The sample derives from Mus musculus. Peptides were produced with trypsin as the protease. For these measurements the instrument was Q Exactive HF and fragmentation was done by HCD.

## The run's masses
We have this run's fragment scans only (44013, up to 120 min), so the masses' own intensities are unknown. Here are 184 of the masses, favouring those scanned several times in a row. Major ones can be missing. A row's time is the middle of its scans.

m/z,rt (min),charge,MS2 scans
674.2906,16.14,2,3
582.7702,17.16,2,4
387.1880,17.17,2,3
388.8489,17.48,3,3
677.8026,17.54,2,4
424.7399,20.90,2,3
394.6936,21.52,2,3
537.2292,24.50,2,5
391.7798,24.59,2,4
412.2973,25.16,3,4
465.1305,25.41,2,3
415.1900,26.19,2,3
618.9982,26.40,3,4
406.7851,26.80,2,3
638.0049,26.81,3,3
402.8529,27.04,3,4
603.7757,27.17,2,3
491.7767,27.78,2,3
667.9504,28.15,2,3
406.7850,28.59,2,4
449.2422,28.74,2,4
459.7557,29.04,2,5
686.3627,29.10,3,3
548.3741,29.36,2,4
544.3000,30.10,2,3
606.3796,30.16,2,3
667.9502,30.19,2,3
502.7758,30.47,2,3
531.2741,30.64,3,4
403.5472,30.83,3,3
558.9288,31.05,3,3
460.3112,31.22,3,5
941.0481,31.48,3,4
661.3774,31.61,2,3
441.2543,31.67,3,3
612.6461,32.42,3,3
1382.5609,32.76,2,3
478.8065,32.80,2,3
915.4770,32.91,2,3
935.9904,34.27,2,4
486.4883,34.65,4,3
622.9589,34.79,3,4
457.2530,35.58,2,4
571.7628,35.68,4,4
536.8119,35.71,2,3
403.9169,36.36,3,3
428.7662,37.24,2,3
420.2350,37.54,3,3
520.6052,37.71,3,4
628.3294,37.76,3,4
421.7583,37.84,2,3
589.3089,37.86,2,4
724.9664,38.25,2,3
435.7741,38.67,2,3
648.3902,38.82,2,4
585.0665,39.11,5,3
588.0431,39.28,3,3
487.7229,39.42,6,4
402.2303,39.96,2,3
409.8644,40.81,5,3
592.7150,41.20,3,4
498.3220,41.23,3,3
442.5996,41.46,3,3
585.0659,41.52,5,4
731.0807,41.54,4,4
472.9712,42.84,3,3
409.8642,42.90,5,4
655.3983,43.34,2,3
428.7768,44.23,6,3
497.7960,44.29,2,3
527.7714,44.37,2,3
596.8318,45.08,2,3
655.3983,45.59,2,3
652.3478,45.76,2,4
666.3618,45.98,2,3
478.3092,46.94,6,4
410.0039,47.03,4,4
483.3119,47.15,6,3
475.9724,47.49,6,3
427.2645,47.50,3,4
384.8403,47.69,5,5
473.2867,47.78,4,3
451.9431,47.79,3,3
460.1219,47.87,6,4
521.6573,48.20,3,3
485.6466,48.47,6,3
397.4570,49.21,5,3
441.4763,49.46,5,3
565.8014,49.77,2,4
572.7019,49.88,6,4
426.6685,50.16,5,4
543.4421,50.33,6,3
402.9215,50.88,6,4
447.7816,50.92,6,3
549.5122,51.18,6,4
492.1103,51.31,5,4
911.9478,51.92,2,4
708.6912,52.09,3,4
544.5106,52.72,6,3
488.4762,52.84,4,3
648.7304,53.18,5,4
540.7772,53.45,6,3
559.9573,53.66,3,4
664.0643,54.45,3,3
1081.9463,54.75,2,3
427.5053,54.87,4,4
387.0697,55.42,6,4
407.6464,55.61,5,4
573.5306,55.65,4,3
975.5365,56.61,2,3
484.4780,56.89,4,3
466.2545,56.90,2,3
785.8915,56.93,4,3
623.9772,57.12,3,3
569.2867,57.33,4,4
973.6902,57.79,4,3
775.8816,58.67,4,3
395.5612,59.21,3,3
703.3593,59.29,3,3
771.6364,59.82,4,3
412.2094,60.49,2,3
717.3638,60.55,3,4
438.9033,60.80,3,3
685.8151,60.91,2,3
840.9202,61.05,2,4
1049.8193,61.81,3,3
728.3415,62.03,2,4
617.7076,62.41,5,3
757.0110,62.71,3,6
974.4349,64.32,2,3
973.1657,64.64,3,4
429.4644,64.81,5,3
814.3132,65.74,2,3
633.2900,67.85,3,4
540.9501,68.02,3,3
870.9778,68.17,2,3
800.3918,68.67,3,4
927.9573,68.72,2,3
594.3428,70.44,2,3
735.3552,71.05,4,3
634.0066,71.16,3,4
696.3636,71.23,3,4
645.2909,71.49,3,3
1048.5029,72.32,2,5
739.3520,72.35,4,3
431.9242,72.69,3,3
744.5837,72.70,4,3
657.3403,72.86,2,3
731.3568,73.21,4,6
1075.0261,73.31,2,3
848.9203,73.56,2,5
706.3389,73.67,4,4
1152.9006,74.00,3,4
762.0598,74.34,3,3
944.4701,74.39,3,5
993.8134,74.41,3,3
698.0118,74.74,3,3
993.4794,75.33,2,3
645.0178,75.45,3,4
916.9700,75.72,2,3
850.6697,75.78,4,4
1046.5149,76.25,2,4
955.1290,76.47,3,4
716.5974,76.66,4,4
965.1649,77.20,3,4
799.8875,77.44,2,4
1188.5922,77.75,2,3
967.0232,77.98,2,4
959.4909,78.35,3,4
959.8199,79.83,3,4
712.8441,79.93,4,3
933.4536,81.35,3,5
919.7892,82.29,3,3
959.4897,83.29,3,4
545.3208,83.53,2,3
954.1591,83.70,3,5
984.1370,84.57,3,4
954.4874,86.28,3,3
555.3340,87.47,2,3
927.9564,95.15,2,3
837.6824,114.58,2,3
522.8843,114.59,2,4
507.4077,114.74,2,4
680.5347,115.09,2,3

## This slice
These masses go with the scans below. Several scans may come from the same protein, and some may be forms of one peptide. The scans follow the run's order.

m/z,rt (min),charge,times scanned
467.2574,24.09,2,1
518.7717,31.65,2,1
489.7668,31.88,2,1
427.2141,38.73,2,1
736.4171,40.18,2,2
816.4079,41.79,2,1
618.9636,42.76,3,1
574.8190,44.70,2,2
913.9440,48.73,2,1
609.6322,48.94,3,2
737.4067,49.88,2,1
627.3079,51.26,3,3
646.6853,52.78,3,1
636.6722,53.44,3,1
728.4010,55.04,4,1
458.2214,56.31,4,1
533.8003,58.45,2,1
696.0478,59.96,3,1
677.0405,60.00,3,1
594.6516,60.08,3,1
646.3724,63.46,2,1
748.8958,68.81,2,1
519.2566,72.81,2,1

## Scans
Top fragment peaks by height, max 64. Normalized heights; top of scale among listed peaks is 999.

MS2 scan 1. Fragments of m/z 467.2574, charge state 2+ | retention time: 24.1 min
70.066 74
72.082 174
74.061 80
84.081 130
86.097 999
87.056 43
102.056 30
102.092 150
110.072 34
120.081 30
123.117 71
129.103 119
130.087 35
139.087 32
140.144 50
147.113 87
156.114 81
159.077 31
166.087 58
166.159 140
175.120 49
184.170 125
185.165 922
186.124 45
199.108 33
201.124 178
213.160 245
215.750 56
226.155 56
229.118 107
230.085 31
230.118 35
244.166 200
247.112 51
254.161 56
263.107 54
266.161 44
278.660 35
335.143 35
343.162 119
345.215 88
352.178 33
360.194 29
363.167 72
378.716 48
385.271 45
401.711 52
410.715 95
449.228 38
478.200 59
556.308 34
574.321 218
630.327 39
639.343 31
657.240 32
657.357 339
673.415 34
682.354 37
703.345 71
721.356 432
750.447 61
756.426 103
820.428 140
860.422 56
Putative peptide: IVM[+15.9949]TQTPK
Match confidence: 99%
Protein: a variant or close relative of LC protein (LC, A0A0C6EL31)
Identified fragments: 70.066: immonium P | 72.082: immonium V | 74.061: immonium T | 84.081: immonium K-NH3 | 86.097: immonium L/I | 129.103: y1-H2O+ | 130.087: y1-NH3+ | 147.113: y1+ | 185.165: a2+ | 199.108: int TP | 213.160: b2+ | 226.155: y2-H2O+ | 244.166: y2+ | 247.112: int VM[+15.9949] | 278.660: y5-H2O++ | 345.215: y3+ | 352.178: y6-H2O++ | 360.194: b3+ | 378.716: y7-CH4SO++ | 401.711: y7-H2O++ | 410.715: y7++ | 478.200: int M[+15.9949]TQT | 556.308: y5-H2O+ | 574.321: y5+ | 657.357: y6-CH4SO+ | 703.345: y6-H2O+ | 721.356: y6+ | 756.426: y7-CH4SO+ | 820.428: y7+

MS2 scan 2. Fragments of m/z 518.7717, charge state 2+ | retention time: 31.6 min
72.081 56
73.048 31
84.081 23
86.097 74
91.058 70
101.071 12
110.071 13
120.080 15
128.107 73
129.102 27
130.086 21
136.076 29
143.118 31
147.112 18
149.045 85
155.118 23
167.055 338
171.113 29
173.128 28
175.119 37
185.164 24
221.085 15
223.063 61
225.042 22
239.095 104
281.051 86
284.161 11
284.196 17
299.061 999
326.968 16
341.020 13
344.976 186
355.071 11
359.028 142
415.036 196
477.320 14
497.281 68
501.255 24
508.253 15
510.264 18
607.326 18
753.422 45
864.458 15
Putative peptide: unassigned

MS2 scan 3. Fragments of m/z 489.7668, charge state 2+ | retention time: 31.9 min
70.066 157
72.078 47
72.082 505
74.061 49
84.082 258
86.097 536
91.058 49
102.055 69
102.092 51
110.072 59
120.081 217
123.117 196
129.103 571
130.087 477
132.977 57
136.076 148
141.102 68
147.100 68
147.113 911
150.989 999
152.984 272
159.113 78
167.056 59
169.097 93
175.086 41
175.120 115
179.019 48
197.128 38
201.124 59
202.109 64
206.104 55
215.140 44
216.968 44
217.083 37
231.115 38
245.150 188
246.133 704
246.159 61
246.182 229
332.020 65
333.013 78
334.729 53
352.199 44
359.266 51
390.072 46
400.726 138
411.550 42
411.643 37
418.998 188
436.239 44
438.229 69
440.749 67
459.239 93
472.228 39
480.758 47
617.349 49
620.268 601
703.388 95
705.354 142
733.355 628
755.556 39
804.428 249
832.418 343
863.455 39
Putative peptide: [+42.0106]-RYEEIVK
Match confidence: 75%
Lower-ranked matches: something else (25%)
Protein: Elongation factor 1-alpha 1 (Eef1a1, P10126), if the peptide is right
Identified fragments: 72.082: immonium V | 84.082: immonium K-NH3 | 86.097: immonium L/I | 102.055: immonium E | 129.103: y1-H2O+ | 130.087: y1-NH3+ | 136.076: immonium Y | 147.113: y1+ | 246.182: y2+ | 359.266: y3+ | 480.758: p-H2O++ | 617.349: y5+ | 620.268: b4+ | 705.354: a5+ | 733.355: b5+ | 804.428: a6+ | 832.418: b6+

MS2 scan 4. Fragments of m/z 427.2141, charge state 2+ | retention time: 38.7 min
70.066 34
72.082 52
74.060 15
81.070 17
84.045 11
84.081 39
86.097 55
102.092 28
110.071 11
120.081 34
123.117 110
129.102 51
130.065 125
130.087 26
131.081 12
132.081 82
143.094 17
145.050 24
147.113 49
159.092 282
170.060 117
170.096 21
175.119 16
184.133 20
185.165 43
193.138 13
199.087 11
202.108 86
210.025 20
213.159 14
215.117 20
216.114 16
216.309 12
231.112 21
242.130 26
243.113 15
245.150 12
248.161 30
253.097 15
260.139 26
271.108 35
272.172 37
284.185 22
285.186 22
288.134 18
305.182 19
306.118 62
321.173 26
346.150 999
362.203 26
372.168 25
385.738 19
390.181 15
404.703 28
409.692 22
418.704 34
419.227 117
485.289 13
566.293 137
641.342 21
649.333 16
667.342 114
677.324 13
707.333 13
Putative peptide: WTFGGGTK
Match confidence: 99%
Protein: a variant or close relative of LC protein (LC, A0A0C6EL31)
Identified fragments: 74.060: immonium T | 84.081: immonium K-NH3 | 120.081: immonium F | 129.102: y1-H2O+ | 130.087: y1-NH3+ | 147.113: y1+ | 159.092: immonium W | 248.161: y2+ | 260.139: a2+ | 288.134: b2+ | 305.182: y3+ | 362.203: y4+ | 418.704: p-NH3++ | 419.227: y5+ | 566.293: y6+ | 649.333: y7-H2O+ | 667.342: y7+

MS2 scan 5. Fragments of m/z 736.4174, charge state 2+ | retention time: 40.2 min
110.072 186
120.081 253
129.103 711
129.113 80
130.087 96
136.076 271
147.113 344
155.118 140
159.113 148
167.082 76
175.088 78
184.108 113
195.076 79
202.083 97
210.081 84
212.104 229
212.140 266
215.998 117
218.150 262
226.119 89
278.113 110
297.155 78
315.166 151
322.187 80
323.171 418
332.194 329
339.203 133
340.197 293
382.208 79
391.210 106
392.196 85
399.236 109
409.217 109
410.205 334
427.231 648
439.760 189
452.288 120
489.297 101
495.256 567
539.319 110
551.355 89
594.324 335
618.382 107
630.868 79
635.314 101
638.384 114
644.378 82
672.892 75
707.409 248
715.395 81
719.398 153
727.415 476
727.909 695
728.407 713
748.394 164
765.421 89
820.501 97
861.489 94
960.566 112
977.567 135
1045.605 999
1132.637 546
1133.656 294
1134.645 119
Putative peptide: [+26.0157]-QGKSPQLLVYNAK
Match confidence: 65%
Lower-ranked matches: something else (35%)
Protein: a variant or close relative of LC protein (LC, A0A0C6EL31), if the peptide is right
Identified fragments: 129.103: y1-H2O+ | 130.087: y1-NH3+ | 136.076: immonium Y | 147.113: y1+ | 184.108: a2+ | 195.076: b2-NH3+ | 212.104: b2+ | 218.150: y2+ | 226.119: int PQ | 278.113: int YN | 315.166: y3-NH3+ | 322.187: b3-H2O+ | 323.171: b3-NH3+ | 332.194: y3+ | 339.203: int PQL | 340.197: b3+ | 399.236: a4+ | 409.217: b4-H2O+ | 410.205: b4-NH3+ | 427.231: b4+ | 439.760: b8++ | 452.288: int PQLL | 489.297: b9++ | 495.256: y4+ | 551.355: int PQLLV | 594.324: y5+ | 630.868: y11++ | 635.314: b6-NH3+ | 707.409: y6+ | 727.415: p-H2O++ | 727.909: p-NH3++ | 728.407: p-NH3++ iso1 | 748.394: b7-NH3+ | 765.421: b7+ | 820.501: y7+ | 861.489: b8-NH3+ | 960.566: b9-NH3+ | 977.567: b9+ | 1045.605: y9+ | 1132.637: y10+

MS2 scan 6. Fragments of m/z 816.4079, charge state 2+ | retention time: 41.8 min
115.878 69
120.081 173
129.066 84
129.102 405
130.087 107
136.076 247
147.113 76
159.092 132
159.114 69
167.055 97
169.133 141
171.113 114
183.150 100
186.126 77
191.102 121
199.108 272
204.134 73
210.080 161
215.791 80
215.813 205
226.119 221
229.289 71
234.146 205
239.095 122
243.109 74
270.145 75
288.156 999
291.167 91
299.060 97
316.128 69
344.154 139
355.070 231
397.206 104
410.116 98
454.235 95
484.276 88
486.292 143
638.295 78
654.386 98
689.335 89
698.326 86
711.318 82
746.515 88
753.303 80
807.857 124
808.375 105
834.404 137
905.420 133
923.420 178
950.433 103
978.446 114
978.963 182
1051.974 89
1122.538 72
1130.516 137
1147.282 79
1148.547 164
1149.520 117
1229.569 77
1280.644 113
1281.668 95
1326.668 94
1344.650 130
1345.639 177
Putative peptide: unknown

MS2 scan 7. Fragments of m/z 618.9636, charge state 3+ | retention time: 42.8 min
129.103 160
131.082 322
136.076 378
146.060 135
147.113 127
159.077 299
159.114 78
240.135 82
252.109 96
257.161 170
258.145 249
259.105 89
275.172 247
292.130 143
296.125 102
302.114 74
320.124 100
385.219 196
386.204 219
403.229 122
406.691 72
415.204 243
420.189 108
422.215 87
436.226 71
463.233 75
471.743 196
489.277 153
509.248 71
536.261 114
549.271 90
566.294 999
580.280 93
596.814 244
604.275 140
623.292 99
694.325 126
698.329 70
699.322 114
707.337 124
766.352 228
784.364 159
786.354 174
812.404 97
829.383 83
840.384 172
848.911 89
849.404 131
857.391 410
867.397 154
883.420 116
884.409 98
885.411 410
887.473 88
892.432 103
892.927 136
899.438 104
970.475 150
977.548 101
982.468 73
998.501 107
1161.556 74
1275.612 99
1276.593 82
Putative peptide: ASGNIHNYLTW[+31.9898]YQQK
Match confidence: 90%
Protein: LC protein (LC, A0A0C6EL31)
Identified fragments: 129.103: y1-H2O+ | 131.082: a2+ | 136.076: immonium Y | 147.113: y1+ | 159.077: b2+ | 252.109: int HN | 257.161: y2-H2O+ | 258.145: y2-NH3+ | 259.105: int SGN | 275.172: y2+ | 292.130: int YQ | 302.114: int TW[+31.9898]-H2O | 320.124: int TW[+31.9898] | 385.219: y3-H2O+ | 386.204: y3-NH3+ | 403.229: y3+ | 420.189: b8-H2O++ | 422.215: int GNIH | 536.261: b10++ | 549.271: y4-NH3+ | 566.294: y4+ | 580.280: b6+ | 694.325: b7+ | 698.329: y10-NH3++ | 784.364: y5+ | 840.384: y13-NH3++ | 848.911: y13++ | 857.391: b8+ | 867.397: y6-H2O+ | 883.420: y14-H2O++ | 885.411: y6+ | 892.432: y14++ | 892.927: y14++ iso1 | 970.475: b9+ | 998.501: y7+ | 1161.556: y8+ | 1275.612: y9+

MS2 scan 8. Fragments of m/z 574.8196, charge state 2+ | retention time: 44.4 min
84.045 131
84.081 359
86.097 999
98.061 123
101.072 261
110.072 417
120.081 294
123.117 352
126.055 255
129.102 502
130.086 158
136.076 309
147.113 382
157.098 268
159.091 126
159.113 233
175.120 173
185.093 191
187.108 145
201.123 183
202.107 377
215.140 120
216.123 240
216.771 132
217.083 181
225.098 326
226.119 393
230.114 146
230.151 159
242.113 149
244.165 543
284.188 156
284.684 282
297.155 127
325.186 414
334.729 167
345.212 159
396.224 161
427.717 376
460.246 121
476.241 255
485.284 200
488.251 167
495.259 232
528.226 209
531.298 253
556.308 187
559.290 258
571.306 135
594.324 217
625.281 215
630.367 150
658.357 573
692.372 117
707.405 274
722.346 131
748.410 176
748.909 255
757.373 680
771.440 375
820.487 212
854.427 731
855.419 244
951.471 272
Putative peptide: SP[+15.9949]QLLVYNAK
Match confidence: 55%
Lower-ranked matches: something else (45%)
Protein: a variant or close relative of LC protein (LC, A0A0C6EL31), if the peptide is right
Identified fragments: 84.045: immonium Q-NH3 | 84.081: immonium K-NH3 | 86.097: immonium L/I | 101.072: immonium Q | 129.102: y1-H2O+ | 130.086: y1-NH3+ | 136.076: immonium Y | 147.113: y1+ | 201.123: y2-NH3+ | 495.259: y4+ | 531.298: y9++ | 594.324: y5+ | 707.405: y6+ | 820.487: y7+

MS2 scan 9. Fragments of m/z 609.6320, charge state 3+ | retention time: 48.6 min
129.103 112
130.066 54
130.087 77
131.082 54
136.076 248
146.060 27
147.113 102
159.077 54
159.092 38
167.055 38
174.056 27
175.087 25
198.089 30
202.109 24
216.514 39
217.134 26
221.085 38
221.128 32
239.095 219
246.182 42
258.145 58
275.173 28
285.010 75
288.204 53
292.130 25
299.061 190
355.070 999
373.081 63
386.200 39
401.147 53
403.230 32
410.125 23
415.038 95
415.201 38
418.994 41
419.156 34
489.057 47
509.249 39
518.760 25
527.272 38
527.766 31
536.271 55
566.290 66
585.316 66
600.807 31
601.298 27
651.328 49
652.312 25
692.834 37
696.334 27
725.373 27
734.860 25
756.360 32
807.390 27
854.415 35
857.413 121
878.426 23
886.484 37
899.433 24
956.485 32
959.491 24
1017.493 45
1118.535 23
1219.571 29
Relative to scan 7, this peptide measures about 27.99 Da lighter. The peaks in common include that scan's b2+, b10++, y1+, y2+, y3+ and y4+. Moved by the same mass, divided by the ion's charge: scan 7's y5+ to 756.360, y6+ to 857.413, y14++ to 878.426.
Putative peptide: ASGNIHNYLTW[+3.9949]YQQK
Match confidence: 90%
Protein: LC protein (LC, A0A0C6EL31)
Identified fragments: 129.103: y1-H2O+ | 130.087: y1-NH3+ | 131.082: a2+ | 136.076: immonium Y | 147.113: y1+ | 159.077: b2+ | 159.092: immonium W | 198.089: b3-H2O+ | 258.145: y2-NH3+ | 275.173: y2+ | 386.200: y3-NH3+ | 403.230: y3+ | 536.271: b10++ | 566.290: y4+ | 692.834: y10++ | 756.360: y5+ | 857.413: y6+ | 878.426: y14++

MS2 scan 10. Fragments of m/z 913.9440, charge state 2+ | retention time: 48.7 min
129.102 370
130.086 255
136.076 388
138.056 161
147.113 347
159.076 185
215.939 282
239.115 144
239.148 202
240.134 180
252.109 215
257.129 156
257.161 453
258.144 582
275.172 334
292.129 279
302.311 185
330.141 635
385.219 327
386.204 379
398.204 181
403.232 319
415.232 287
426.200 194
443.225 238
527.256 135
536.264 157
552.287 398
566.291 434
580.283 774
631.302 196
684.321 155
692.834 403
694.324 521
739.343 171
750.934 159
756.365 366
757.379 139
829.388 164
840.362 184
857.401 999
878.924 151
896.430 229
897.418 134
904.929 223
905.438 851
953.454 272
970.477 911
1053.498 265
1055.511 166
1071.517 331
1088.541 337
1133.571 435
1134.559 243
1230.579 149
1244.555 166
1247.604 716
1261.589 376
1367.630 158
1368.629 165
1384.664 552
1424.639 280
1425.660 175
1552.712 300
The same neutral mass as scan 9, in a different charge state and at about the same time. Shared peaks include that scan's b2+, b10++, y1+, y2+, y3+, y4+, y5+ and y10++.
Putative peptide: ASGNIHNYLTW[+3.9949]YQQK
Match confidence: 90%
Protein: LC protein (LC, A0A0C6EL31)
Identified fragments: 129.102: y1-H2O+ | 130.086: y1-NH3+ | 136.076: immonium Y | 147.113: y1+ | 159.076: b2+ | 252.109: int HN | 257.161: y2-H2O+ | 258.144: y2-NH3+ | 275.172: y2+ | 292.129: int TW[+3.9949] | 330.141: b4+ | 385.219: y3-H2O+ | 386.204: y3-NH3+ | 403.232: y3+ | 415.232: a5+ | 426.200: b5-NH3+ | 443.225: b5+ | 527.256: b10-H2O++ | 536.264: b10++ | 552.287: a6+ | 566.291: y4+ | 580.283: b6+ | 631.302: b11++ | 684.321: y10-NH3++ | 692.834: y10++ | 694.324: b7+ | 739.343: y5-NH3+ | 756.365: y5+ | 840.362: b8-NH3+ | 857.401: b8+ | 904.929: p-H2O++ | 905.438: p-NH3++ | 953.454: b9-NH3+ | 970.477: b9+ | 1053.498: b10-H2O+ | 1071.517: b10+ | 1133.571: y8+ | 1230.579: y9-NH3+ | 1244.555: b11-NH3+ | 1247.604: y9+ | 1261.589: b11+ | 1367.630: y10-NH3+ | 1368.629: y10-NH3+ iso1 | 1384.664: y10+ | 1424.639: b12+ | 1552.712: b13+

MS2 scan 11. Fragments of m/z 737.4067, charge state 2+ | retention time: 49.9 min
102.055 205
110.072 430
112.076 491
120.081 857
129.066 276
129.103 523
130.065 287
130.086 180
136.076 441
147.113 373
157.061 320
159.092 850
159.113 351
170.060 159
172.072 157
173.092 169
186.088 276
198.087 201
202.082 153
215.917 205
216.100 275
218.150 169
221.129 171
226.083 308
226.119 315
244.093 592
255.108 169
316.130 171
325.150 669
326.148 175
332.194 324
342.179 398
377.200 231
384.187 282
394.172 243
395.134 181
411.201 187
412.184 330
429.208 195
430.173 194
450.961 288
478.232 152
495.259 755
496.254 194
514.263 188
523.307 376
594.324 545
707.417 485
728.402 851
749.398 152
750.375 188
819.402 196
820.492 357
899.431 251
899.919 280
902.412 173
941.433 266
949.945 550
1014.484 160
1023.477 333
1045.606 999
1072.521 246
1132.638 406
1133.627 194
Putative peptide: QGK[+27.9949]SPQLLVYNAK
Match confidence: 85%
Lower-ranked matches: something else (15%)
Protein: a variant or close relative of LC protein (LC, A0A0C6EL31)
Identified fragments: 129.103: y1-H2O+ | 130.086: y1-NH3+ | 136.076: immonium Y | 147.113: y1+ | 186.088: b2+ | 218.150: y2+ | 226.119: int PQ | 325.150: b3-NH3+ | 332.194: y3+ | 342.179: b3+ | 411.201: b4-H2O+ | 412.184: b4-NH3+ | 429.208: b4+ | 478.232: y4-NH3+ | 495.259: y4+ | 523.307: y9++ | 594.324: y5+ | 707.417: y6+ | 728.402: p-H2O++ | 749.398: b7-H2O+ | 750.375: b7-NH3+ | 820.492: y7+ | 1045.606: y9+ | 1132.638: y10+

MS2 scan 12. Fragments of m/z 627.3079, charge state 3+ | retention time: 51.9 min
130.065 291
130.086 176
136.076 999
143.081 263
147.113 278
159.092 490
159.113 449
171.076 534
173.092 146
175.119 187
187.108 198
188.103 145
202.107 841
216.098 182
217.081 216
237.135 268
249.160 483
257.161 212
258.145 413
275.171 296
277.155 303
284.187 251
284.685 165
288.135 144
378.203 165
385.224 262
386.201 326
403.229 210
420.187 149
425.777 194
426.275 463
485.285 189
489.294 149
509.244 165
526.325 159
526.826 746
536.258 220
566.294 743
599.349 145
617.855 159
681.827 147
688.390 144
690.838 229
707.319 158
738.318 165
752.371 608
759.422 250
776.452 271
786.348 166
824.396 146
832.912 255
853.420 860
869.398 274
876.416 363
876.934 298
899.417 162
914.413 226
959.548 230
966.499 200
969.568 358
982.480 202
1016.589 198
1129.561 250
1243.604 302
Against scan 7, this peptide measures about 25.03 Da heavier. The peaks in common include that scan's y1+, y2+, y3+ and y4+.
Putative peptide: [+57.0215]-ASGNIHNYLTWYQQK
Match confidence: 70%
Lower-ranked matches: something else (30%)
Protein: LC protein (LC, A0A0C6EL31), if the peptide is right
Identified fragments: 130.086: y1-NH3+ | 136.076: immonium Y | 147.113: y1+ | 159.092: immonium W | 188.103: a2+ | 216.098: b2+ | 249.160: int YL-CO | 257.161: y2-H2O+ | 258.145: y2-NH3+ | 275.171: y2+ | 277.155: int YL | 288.135: int TW | 378.203: int YLT | 386.201: y3-NH3+ | 403.229: y3+ | 420.187: int YQQ | 566.294: y4+ | 681.827: y10-H2O++ | 690.838: y10++ | 752.371: y5+ | 824.396: y13-NH3++ | 832.912: y13++ | 853.420: y6+ | 914.413: b8+ | 966.499: y7+ | 1129.561: y8+ | 1243.604: y9+

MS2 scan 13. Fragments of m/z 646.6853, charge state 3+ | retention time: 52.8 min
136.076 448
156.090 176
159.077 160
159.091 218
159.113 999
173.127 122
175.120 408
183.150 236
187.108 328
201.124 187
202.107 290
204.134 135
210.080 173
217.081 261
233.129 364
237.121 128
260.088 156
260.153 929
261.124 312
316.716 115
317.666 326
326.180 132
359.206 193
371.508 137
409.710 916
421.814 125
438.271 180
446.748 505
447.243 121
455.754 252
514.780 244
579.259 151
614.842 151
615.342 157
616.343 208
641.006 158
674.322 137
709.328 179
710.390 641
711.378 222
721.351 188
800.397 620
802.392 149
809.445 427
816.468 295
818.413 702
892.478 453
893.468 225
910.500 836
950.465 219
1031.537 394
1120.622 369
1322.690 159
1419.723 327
Putative peptide: [+26.0157]-IGRIEDVTPIPSDSTRR
Match confidence: 70%
Lower-ranked matches: something else (30%)
Protein: Small ribosomal subunit protein uS11 (Rps14, P62264), if the peptide is right
Identified fragments: 173.127: int VT-CO | 175.120: y1+ | 201.124: int VT | 260.153: y4++ | 317.666: y5++ | 409.710: y7++ | 446.748: b8-H2O++ | 447.243: b8-NH3++ | 455.754: b8++ | 514.780: y9++ | 614.842: y11++ | 615.342: y11++ iso1 | 641.006: p-NH3+++ | 710.390: b6+ | 721.351: y6+ | 800.397: y7-H2O+ | 809.445: b7+ | 818.413: y7+ | 892.478: b8-H2O+ | 893.468: b8-NH3+ | 910.500: b8+ | 1120.622: b10+ | 1419.723: b13+

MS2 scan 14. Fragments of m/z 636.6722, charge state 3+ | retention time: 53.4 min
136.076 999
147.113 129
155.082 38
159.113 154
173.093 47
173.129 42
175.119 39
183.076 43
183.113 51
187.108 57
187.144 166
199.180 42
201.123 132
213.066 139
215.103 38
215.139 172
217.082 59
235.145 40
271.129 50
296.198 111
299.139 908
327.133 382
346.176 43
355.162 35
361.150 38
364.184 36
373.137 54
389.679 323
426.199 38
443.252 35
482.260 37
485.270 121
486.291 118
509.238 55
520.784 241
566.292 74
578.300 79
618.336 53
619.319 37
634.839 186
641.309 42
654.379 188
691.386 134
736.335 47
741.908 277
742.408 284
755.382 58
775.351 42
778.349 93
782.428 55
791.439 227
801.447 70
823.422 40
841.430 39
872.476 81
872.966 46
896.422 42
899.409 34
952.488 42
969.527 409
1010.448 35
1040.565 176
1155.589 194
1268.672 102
Putative peptide: YYVTIIDAPGHRDFIK
Match confidence: 99%
Protein: Elongation factor 1-alpha 1 (Eef1a1, P10126)
Identified fragments: 136.076: immonium Y | 147.113: y1+ | 155.082: int PG | 173.129: int VT-CO | 183.113: int VT-H2O | 187.144: int TI-CO | 201.123: int VT | 215.139: int TI | 299.139: a2+ | 327.133: b2+ | 346.176: int YVT-H2O | 364.184: int YVT | 426.199: b3+ | 443.252: int TIID | 485.270: y8++ | 509.238: b4-H2O+ | 520.784: y9++ | 578.300: y10++ | 634.839: y11++ | 691.386: y12++ | 741.908: y13++ | 742.408: y13++ iso1 | 782.428: y14-H2O++ | 791.439: y14++ | 872.476: y7+ | 872.966: y15++ | 952.488: y8-NH3+ | 969.527: y8+ | 1040.565: y9+ | 1155.589: y10+ | 1268.672: y11+

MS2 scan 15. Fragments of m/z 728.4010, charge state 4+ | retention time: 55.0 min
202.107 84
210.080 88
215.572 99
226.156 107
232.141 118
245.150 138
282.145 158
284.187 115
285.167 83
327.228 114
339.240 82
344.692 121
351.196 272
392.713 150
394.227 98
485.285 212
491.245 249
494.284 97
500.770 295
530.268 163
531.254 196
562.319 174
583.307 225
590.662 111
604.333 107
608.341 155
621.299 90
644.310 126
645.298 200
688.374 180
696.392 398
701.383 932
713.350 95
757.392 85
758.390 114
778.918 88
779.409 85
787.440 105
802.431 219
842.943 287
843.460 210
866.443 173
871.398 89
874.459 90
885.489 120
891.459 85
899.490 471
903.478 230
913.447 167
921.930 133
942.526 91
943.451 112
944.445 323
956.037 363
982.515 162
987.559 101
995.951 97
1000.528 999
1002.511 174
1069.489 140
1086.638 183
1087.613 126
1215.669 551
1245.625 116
Putative peptide: KPLPDHVSIVEPKDEILPTTPISEQK
Match confidence: 99%
Protein: Small ribosomal subunit protein uS3 (Rps3, P62908)
Identified fragments: 226.156: b2+ | 339.240: b3+ | 344.692: b6++ | 351.196: y6++ | 392.713: y7-H2O++ | 394.227: b7++ | 485.285: b9-H2O++ | 491.245: y4+ | 494.284: b9++ | 500.770: y9++ | 583.307: int PKDEI | 604.333: y5+ | 608.341: b11++ | 688.374: b6+ | 696.392: int PKDEIL | 701.383: y6+ | 787.440: b7+ | 802.431: y7+ | 842.943: b15++ | 899.490: b16++ | 903.478: y8+ | 956.037: b17++ | 982.515: y9-H2O+ | 987.559: b9+ | 1000.528: y9+ | 1086.638: b10+ | 1215.669: b11+

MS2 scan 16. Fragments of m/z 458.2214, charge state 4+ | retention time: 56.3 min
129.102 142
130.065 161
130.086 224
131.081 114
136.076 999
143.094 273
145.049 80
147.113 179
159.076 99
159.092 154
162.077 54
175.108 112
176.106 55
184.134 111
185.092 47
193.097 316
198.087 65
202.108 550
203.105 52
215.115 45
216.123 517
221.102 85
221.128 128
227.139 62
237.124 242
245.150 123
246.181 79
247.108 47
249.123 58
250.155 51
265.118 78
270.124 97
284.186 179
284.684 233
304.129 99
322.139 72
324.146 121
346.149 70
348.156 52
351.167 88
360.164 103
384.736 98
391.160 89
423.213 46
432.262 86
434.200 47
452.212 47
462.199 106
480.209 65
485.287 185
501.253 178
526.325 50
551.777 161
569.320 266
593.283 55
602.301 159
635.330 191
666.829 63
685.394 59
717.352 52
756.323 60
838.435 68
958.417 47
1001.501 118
Putative peptide: ASGYTLTSYWMHWVK
Match confidence: 99%
Protein: HC protein (HC, A0A0C6E3V3)
Identified fragments: 129.102: y1-H2O+ | 130.086: y1-NH3+ | 131.081: a2+ | 136.076: immonium Y | 147.113: y1+ | 159.076: b2+ | 159.092: immonium W | 198.087: b3-H2O+ | 246.181: y2+ | 304.129: int GYT-H2O | 322.139: int GYT | 423.213: int HWV | 432.262: y3+ | 452.212: a5+ | 462.199: b5-H2O+ | 480.209: b5+ | 569.320: y4+ | 666.829: y10-H2O++ | 717.352: y11-H2O++

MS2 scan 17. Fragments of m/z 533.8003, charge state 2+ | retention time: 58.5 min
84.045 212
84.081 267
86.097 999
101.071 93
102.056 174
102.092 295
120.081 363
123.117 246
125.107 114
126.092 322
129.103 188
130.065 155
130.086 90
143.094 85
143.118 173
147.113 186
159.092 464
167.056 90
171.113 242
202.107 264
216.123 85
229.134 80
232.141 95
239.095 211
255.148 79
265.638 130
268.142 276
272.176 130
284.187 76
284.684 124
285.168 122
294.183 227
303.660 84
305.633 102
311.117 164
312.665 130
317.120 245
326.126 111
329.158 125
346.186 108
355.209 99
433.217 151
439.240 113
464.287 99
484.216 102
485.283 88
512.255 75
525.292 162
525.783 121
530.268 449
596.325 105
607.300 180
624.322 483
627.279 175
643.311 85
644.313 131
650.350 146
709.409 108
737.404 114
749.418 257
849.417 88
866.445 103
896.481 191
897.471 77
Putative peptide: [+42.0106]-KFVADGIFK
Match confidence: 85%
Lower-ranked matches: something else (15%)
Protein: Small ribosomal subunit protein uS3 (Rps3, P62908)
Identified fragments: 84.081: immonium K-NH3 | 86.097: immonium L/I | 120.081: immonium F | 129.103: y1-H2O+ | 130.086: y1-NH3+ | 143.118: a1+ | 147.113: y1+ | 171.113: b1+ | 294.183: y2+ | 464.287: y4+ | 525.292: p-NH3++ | 643.311: b6-NH3+ | 650.350: y6+ | 749.418: y7+ | 896.481: y8+

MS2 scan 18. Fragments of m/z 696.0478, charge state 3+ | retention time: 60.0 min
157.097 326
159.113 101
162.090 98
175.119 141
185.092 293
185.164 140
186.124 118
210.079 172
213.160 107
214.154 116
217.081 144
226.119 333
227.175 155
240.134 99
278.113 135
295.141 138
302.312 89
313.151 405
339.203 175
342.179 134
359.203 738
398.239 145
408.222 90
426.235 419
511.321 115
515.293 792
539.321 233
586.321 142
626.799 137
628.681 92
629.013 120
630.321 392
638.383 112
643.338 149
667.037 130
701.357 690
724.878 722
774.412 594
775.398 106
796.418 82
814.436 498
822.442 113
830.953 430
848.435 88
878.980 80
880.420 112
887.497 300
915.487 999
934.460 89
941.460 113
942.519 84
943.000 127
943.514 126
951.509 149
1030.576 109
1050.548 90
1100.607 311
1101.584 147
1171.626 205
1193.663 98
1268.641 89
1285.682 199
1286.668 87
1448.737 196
Putative peptide: SPQLLVYNAK[+57.0215]TLADGVPSR
Match confidence: 75%
Lower-ranked matches: something else (25%)
Protein: a variant or close relative of LC protein (LC, A0A0C6EL31), if the peptide is right
Identified fragments: 157.097: a2+ | 175.119: y1+ | 185.092: b2+ | 185.164: int LV-CO | 213.160: int LV | 226.119: int PQ | 227.175: int LL | 278.113: int YN | 295.141: b3-H2O+ | 313.151: b3+ | 339.203: int PQL | 342.179: y3-NH3+ | 359.203: y3+ | 398.239: a4+ | 408.222: b4-H2O+ | 426.235: b4+ | 511.321: a5+ | 515.293: y5+ | 539.321: b5+ | 586.321: b10++ | 630.321: y6+ | 638.383: b6+ | 643.338: y12++ | 667.037: y18+++ | 701.357: y7+ | 724.878: y13++ | 774.412: y14++ | 814.436: y8+ | 822.442: y15-NH3++ | 830.953: y15++ | 878.980: y16-NH3++ | 887.497: y16++ | 915.487: b8+ | 942.519: y17-H2O++ | 1100.607: y10+ | 1285.682: y12+ | 1448.737: y13+

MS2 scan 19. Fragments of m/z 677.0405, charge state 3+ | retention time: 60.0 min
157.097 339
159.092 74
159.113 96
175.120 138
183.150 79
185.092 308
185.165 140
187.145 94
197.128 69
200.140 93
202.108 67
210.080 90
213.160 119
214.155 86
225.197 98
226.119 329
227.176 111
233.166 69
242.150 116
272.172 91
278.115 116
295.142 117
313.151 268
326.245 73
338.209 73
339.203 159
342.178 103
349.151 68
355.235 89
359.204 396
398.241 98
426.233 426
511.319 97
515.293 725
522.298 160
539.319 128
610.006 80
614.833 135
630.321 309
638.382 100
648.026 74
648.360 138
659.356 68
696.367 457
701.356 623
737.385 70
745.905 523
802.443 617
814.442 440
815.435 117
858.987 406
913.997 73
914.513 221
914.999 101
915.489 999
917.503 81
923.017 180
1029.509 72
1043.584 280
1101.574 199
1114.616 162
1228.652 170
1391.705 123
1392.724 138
Putative peptide: SPQLLVYNAKTLADGVPSR
Match confidence: 99%
Protein: a variant or close relative of LC protein (LC, A0A0C6EL31)
Identified fragments: 157.097: a2+ | 175.120: y1+ | 185.092: b2+ | 185.165: int LV-CO | 197.128: int VP | 200.140: int AK | 213.160: int LV | 214.155: int QL-CO | 226.119: int PQ | 227.176: int LL | 242.150: int QL | 278.115: int YN | 295.142: b3-H2O+ | 313.151: b3+ | 326.245: int LLV | 339.203: int PQL | 342.178: y3-NH3+ | 349.151: int YNA | 355.235: int QLL | 359.204: y3+ | 398.241: a4+ | 426.233: b4+ | 515.293: y5+ | 522.298: y10++ | 539.319: b5+ | 614.833: y12++ | 630.321: y6+ | 638.382: b6+ | 648.026: y18+++ | 648.360: y18+++ iso1 | 696.367: y13++ | 701.356: y7+ | 737.385: y14-NH3++ | 745.905: y14++ | 802.443: y15++ | 814.442: y8+ | 858.987: y16++ | 914.513: y17-NH3++ | 915.489: b8+ | 923.017: y17++ | 1043.584: y10+ | 1114.616: b10+ | 1228.652: y12+

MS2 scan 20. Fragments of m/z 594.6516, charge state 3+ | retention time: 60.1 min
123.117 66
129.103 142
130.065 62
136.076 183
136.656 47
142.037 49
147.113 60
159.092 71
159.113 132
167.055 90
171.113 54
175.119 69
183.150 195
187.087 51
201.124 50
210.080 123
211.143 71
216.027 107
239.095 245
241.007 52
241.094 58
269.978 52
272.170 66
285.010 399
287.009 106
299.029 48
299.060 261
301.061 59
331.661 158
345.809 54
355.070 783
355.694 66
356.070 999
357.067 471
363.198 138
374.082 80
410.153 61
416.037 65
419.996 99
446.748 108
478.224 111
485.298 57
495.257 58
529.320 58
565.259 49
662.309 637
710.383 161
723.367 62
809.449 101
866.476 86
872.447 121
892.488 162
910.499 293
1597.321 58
Putative peptide: [+26.0157]-IGRIEDVTPIPSDSTR
Match confidence: 30%
Lower-ranked matches: something else (70%)
Protein: Small ribosomal subunit protein uS11 (Rps14, P62264), if the peptide is right
Identified fragments: 175.119: y1+ | 331.661: y6++ | 355.694: b6++ | 363.198: y3+ | 446.748: b8-H2O++ | 478.224: y4+ | 565.259: y5+ | 662.309: y6+ | 710.383: b6+ | 809.449: b7+ | 872.447: y8+ | 892.488: b8-H2O+ | 910.499: b8+

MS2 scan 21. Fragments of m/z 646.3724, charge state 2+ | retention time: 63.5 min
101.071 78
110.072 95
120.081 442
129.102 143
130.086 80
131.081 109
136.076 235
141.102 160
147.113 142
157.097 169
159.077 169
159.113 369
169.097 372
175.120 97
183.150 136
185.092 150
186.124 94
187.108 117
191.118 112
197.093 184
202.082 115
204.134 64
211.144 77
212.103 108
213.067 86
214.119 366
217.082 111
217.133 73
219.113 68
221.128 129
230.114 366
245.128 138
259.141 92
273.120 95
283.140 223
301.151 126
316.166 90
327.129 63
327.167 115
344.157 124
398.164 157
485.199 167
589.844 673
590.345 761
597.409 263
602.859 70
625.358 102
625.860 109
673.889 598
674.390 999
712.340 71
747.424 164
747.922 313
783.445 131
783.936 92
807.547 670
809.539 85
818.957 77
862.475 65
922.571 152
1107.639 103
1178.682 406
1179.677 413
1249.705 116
Putative peptide: SPGQDPIPIVLR
Match confidence: 99%
Protein: Rho GTPase-activating protein 1 (Arhgap1, Q5FWK3)
Identified fragments: 101.071: immonium Q | 157.097: a2+ | 175.120: y1+ | 185.092: b2+ | 214.119: a3+ | 485.199: b5+ | 597.409: y5+ | 602.859: y11++ | 807.547: y7+ | 922.571: y8+

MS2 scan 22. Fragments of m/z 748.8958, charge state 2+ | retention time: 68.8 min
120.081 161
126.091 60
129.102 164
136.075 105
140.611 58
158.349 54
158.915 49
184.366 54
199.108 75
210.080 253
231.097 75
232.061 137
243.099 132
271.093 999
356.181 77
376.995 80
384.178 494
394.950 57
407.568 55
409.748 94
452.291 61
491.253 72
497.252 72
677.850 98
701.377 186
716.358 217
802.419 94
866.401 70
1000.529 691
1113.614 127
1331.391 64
Against scan 15, the neutral mass is about 1413.80 Da lighter. Recurring here: scan 15's y4+, y6+, y7+ and y9+.
Putative peptide: [+26.0157]-DEILPTTPISEQK
Match confidence: 85%
Lower-ranked matches: something else (15%)
Protein: Small ribosomal subunit protein uS3 (Rps3, P62908)
Identified fragments: 129.102: y1-H2O+ | 199.108: int PT | 243.099: a2+ | 271.093: b2+ | 356.181: a3+ | 384.178: b3+ | 491.253: y4+ | 497.252: b4+ | 701.377: y6+ | 802.419: y7+ | 1000.529: y9+ | 1113.614: y10+

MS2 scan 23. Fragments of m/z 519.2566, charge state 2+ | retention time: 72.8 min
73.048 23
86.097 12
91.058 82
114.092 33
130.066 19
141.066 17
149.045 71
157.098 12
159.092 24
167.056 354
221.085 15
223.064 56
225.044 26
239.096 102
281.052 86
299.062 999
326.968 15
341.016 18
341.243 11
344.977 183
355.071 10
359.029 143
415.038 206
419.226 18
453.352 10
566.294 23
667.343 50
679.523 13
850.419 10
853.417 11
Compared with scan 4, this peptide measures about 184.09 Da heavier. The peaks in common include that scan's y5+, y6+ and y7+.
Putative peptide: SPWTFGGGTK
Match confidence: 90%
Protein: a variant or close relative of LC protein (LC, A0A0C6EL31)
Identified fragments: 157.098: a2+ | 159.092: immonium W | 419.226: y5+ | 566.294: y6+ | 667.343: y7+ | 853.417: y8+

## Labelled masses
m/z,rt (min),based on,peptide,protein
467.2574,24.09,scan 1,IVM[+15.9949]TQTPK,a variant or close relative of LC protein (A0A0C6EL31)
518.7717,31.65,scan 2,unlabelled,-
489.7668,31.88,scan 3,[+42.0106]-RYEEIVK (uncertain),"Eef1a1, if the peptide is right"
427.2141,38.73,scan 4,WTFGGGTK,a variant or close relative of LC protein (A0A0C6EL31)
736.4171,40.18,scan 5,[+26.0157]-QGKSPQLLVYNAK (uncertain),"a variant or close relative of LC protein (A0A0C6EL31), if the peptide is right"
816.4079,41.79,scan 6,unlabelled,-
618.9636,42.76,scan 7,ASGNIHNYLTW[+31.9898]YQQK,LC protein (A0A0C6EL31)
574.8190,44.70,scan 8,SP[+15.9949]QLLVYNAK (uncertain),"a variant or close relative of LC protein (A0A0C6EL31), if the peptide is right"
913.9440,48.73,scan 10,ASGNIHNYLTW[+3.9949]YQQK,LC protein (A0A0C6EL31)
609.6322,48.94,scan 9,ASGNIHNYLTW[+3.9949]YQQK,LC protein (A0A0C6EL31)
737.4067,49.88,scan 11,QGK[+27.9949]SPQLLVYNAK,a variant or close relative of LC protein (A0A0C6EL31)
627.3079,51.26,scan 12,[+57.0215]-ASGNIHNYLTWYQQK (uncertain),"LC protein (A0A0C6EL31), if the peptide is right"
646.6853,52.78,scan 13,[+26.0157]-IGRIEDVTPIPSDSTRR (uncertain),"Rps14, if the peptide is right"
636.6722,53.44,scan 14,YYVTIIDAPGHRDFIK,Eef1a1
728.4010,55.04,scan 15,KPLPDHVSIVEPKDEILPTTPISEQK,Rps3
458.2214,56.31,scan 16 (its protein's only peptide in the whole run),ASGYTLTSYWMHWVK,HC protein (A0A0C6E3V3) (rests on one peptide)
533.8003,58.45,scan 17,[+42.0106]-KFVADGIFK,Rps3
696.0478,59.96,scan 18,SPQLLVYNAK[+57.0215]TLADGVPSR (uncertain),"a variant or close relative of LC protein (A0A0C6EL31), if the peptide is right"
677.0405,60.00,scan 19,SPQLLVYNAKTLADGVPSR,a variant or close relative of LC protein (A0A0C6EL31)
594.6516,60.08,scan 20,[+26.0157]-IGRIEDVTPIPSDSTR (only a guess),"Rps14, if the peptide is right"
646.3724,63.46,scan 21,SPGQDPIPIVLR,Arhgap1
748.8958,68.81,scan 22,[+26.0157]-DEILPTTPISEQK,Rps3
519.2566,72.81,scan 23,SPWTFGGGTK,a variant or close relative of LC protein (A0A0C6EL31)

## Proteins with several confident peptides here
- Scans 1, 4, 7, 9, 10, 11, 19 and 23: 6 peptides of LC protein (LC, A0A0C6EL31) or of its close relatives. Scans 5, 8, 12 and 18 may belong here too.
- Scans 15, 17 and 22: 3 peptides of Small ribosomal subunit protein uS3 (Rps3, P62908). These scans cover residues 10-18 and 202-227 of its 243 residues.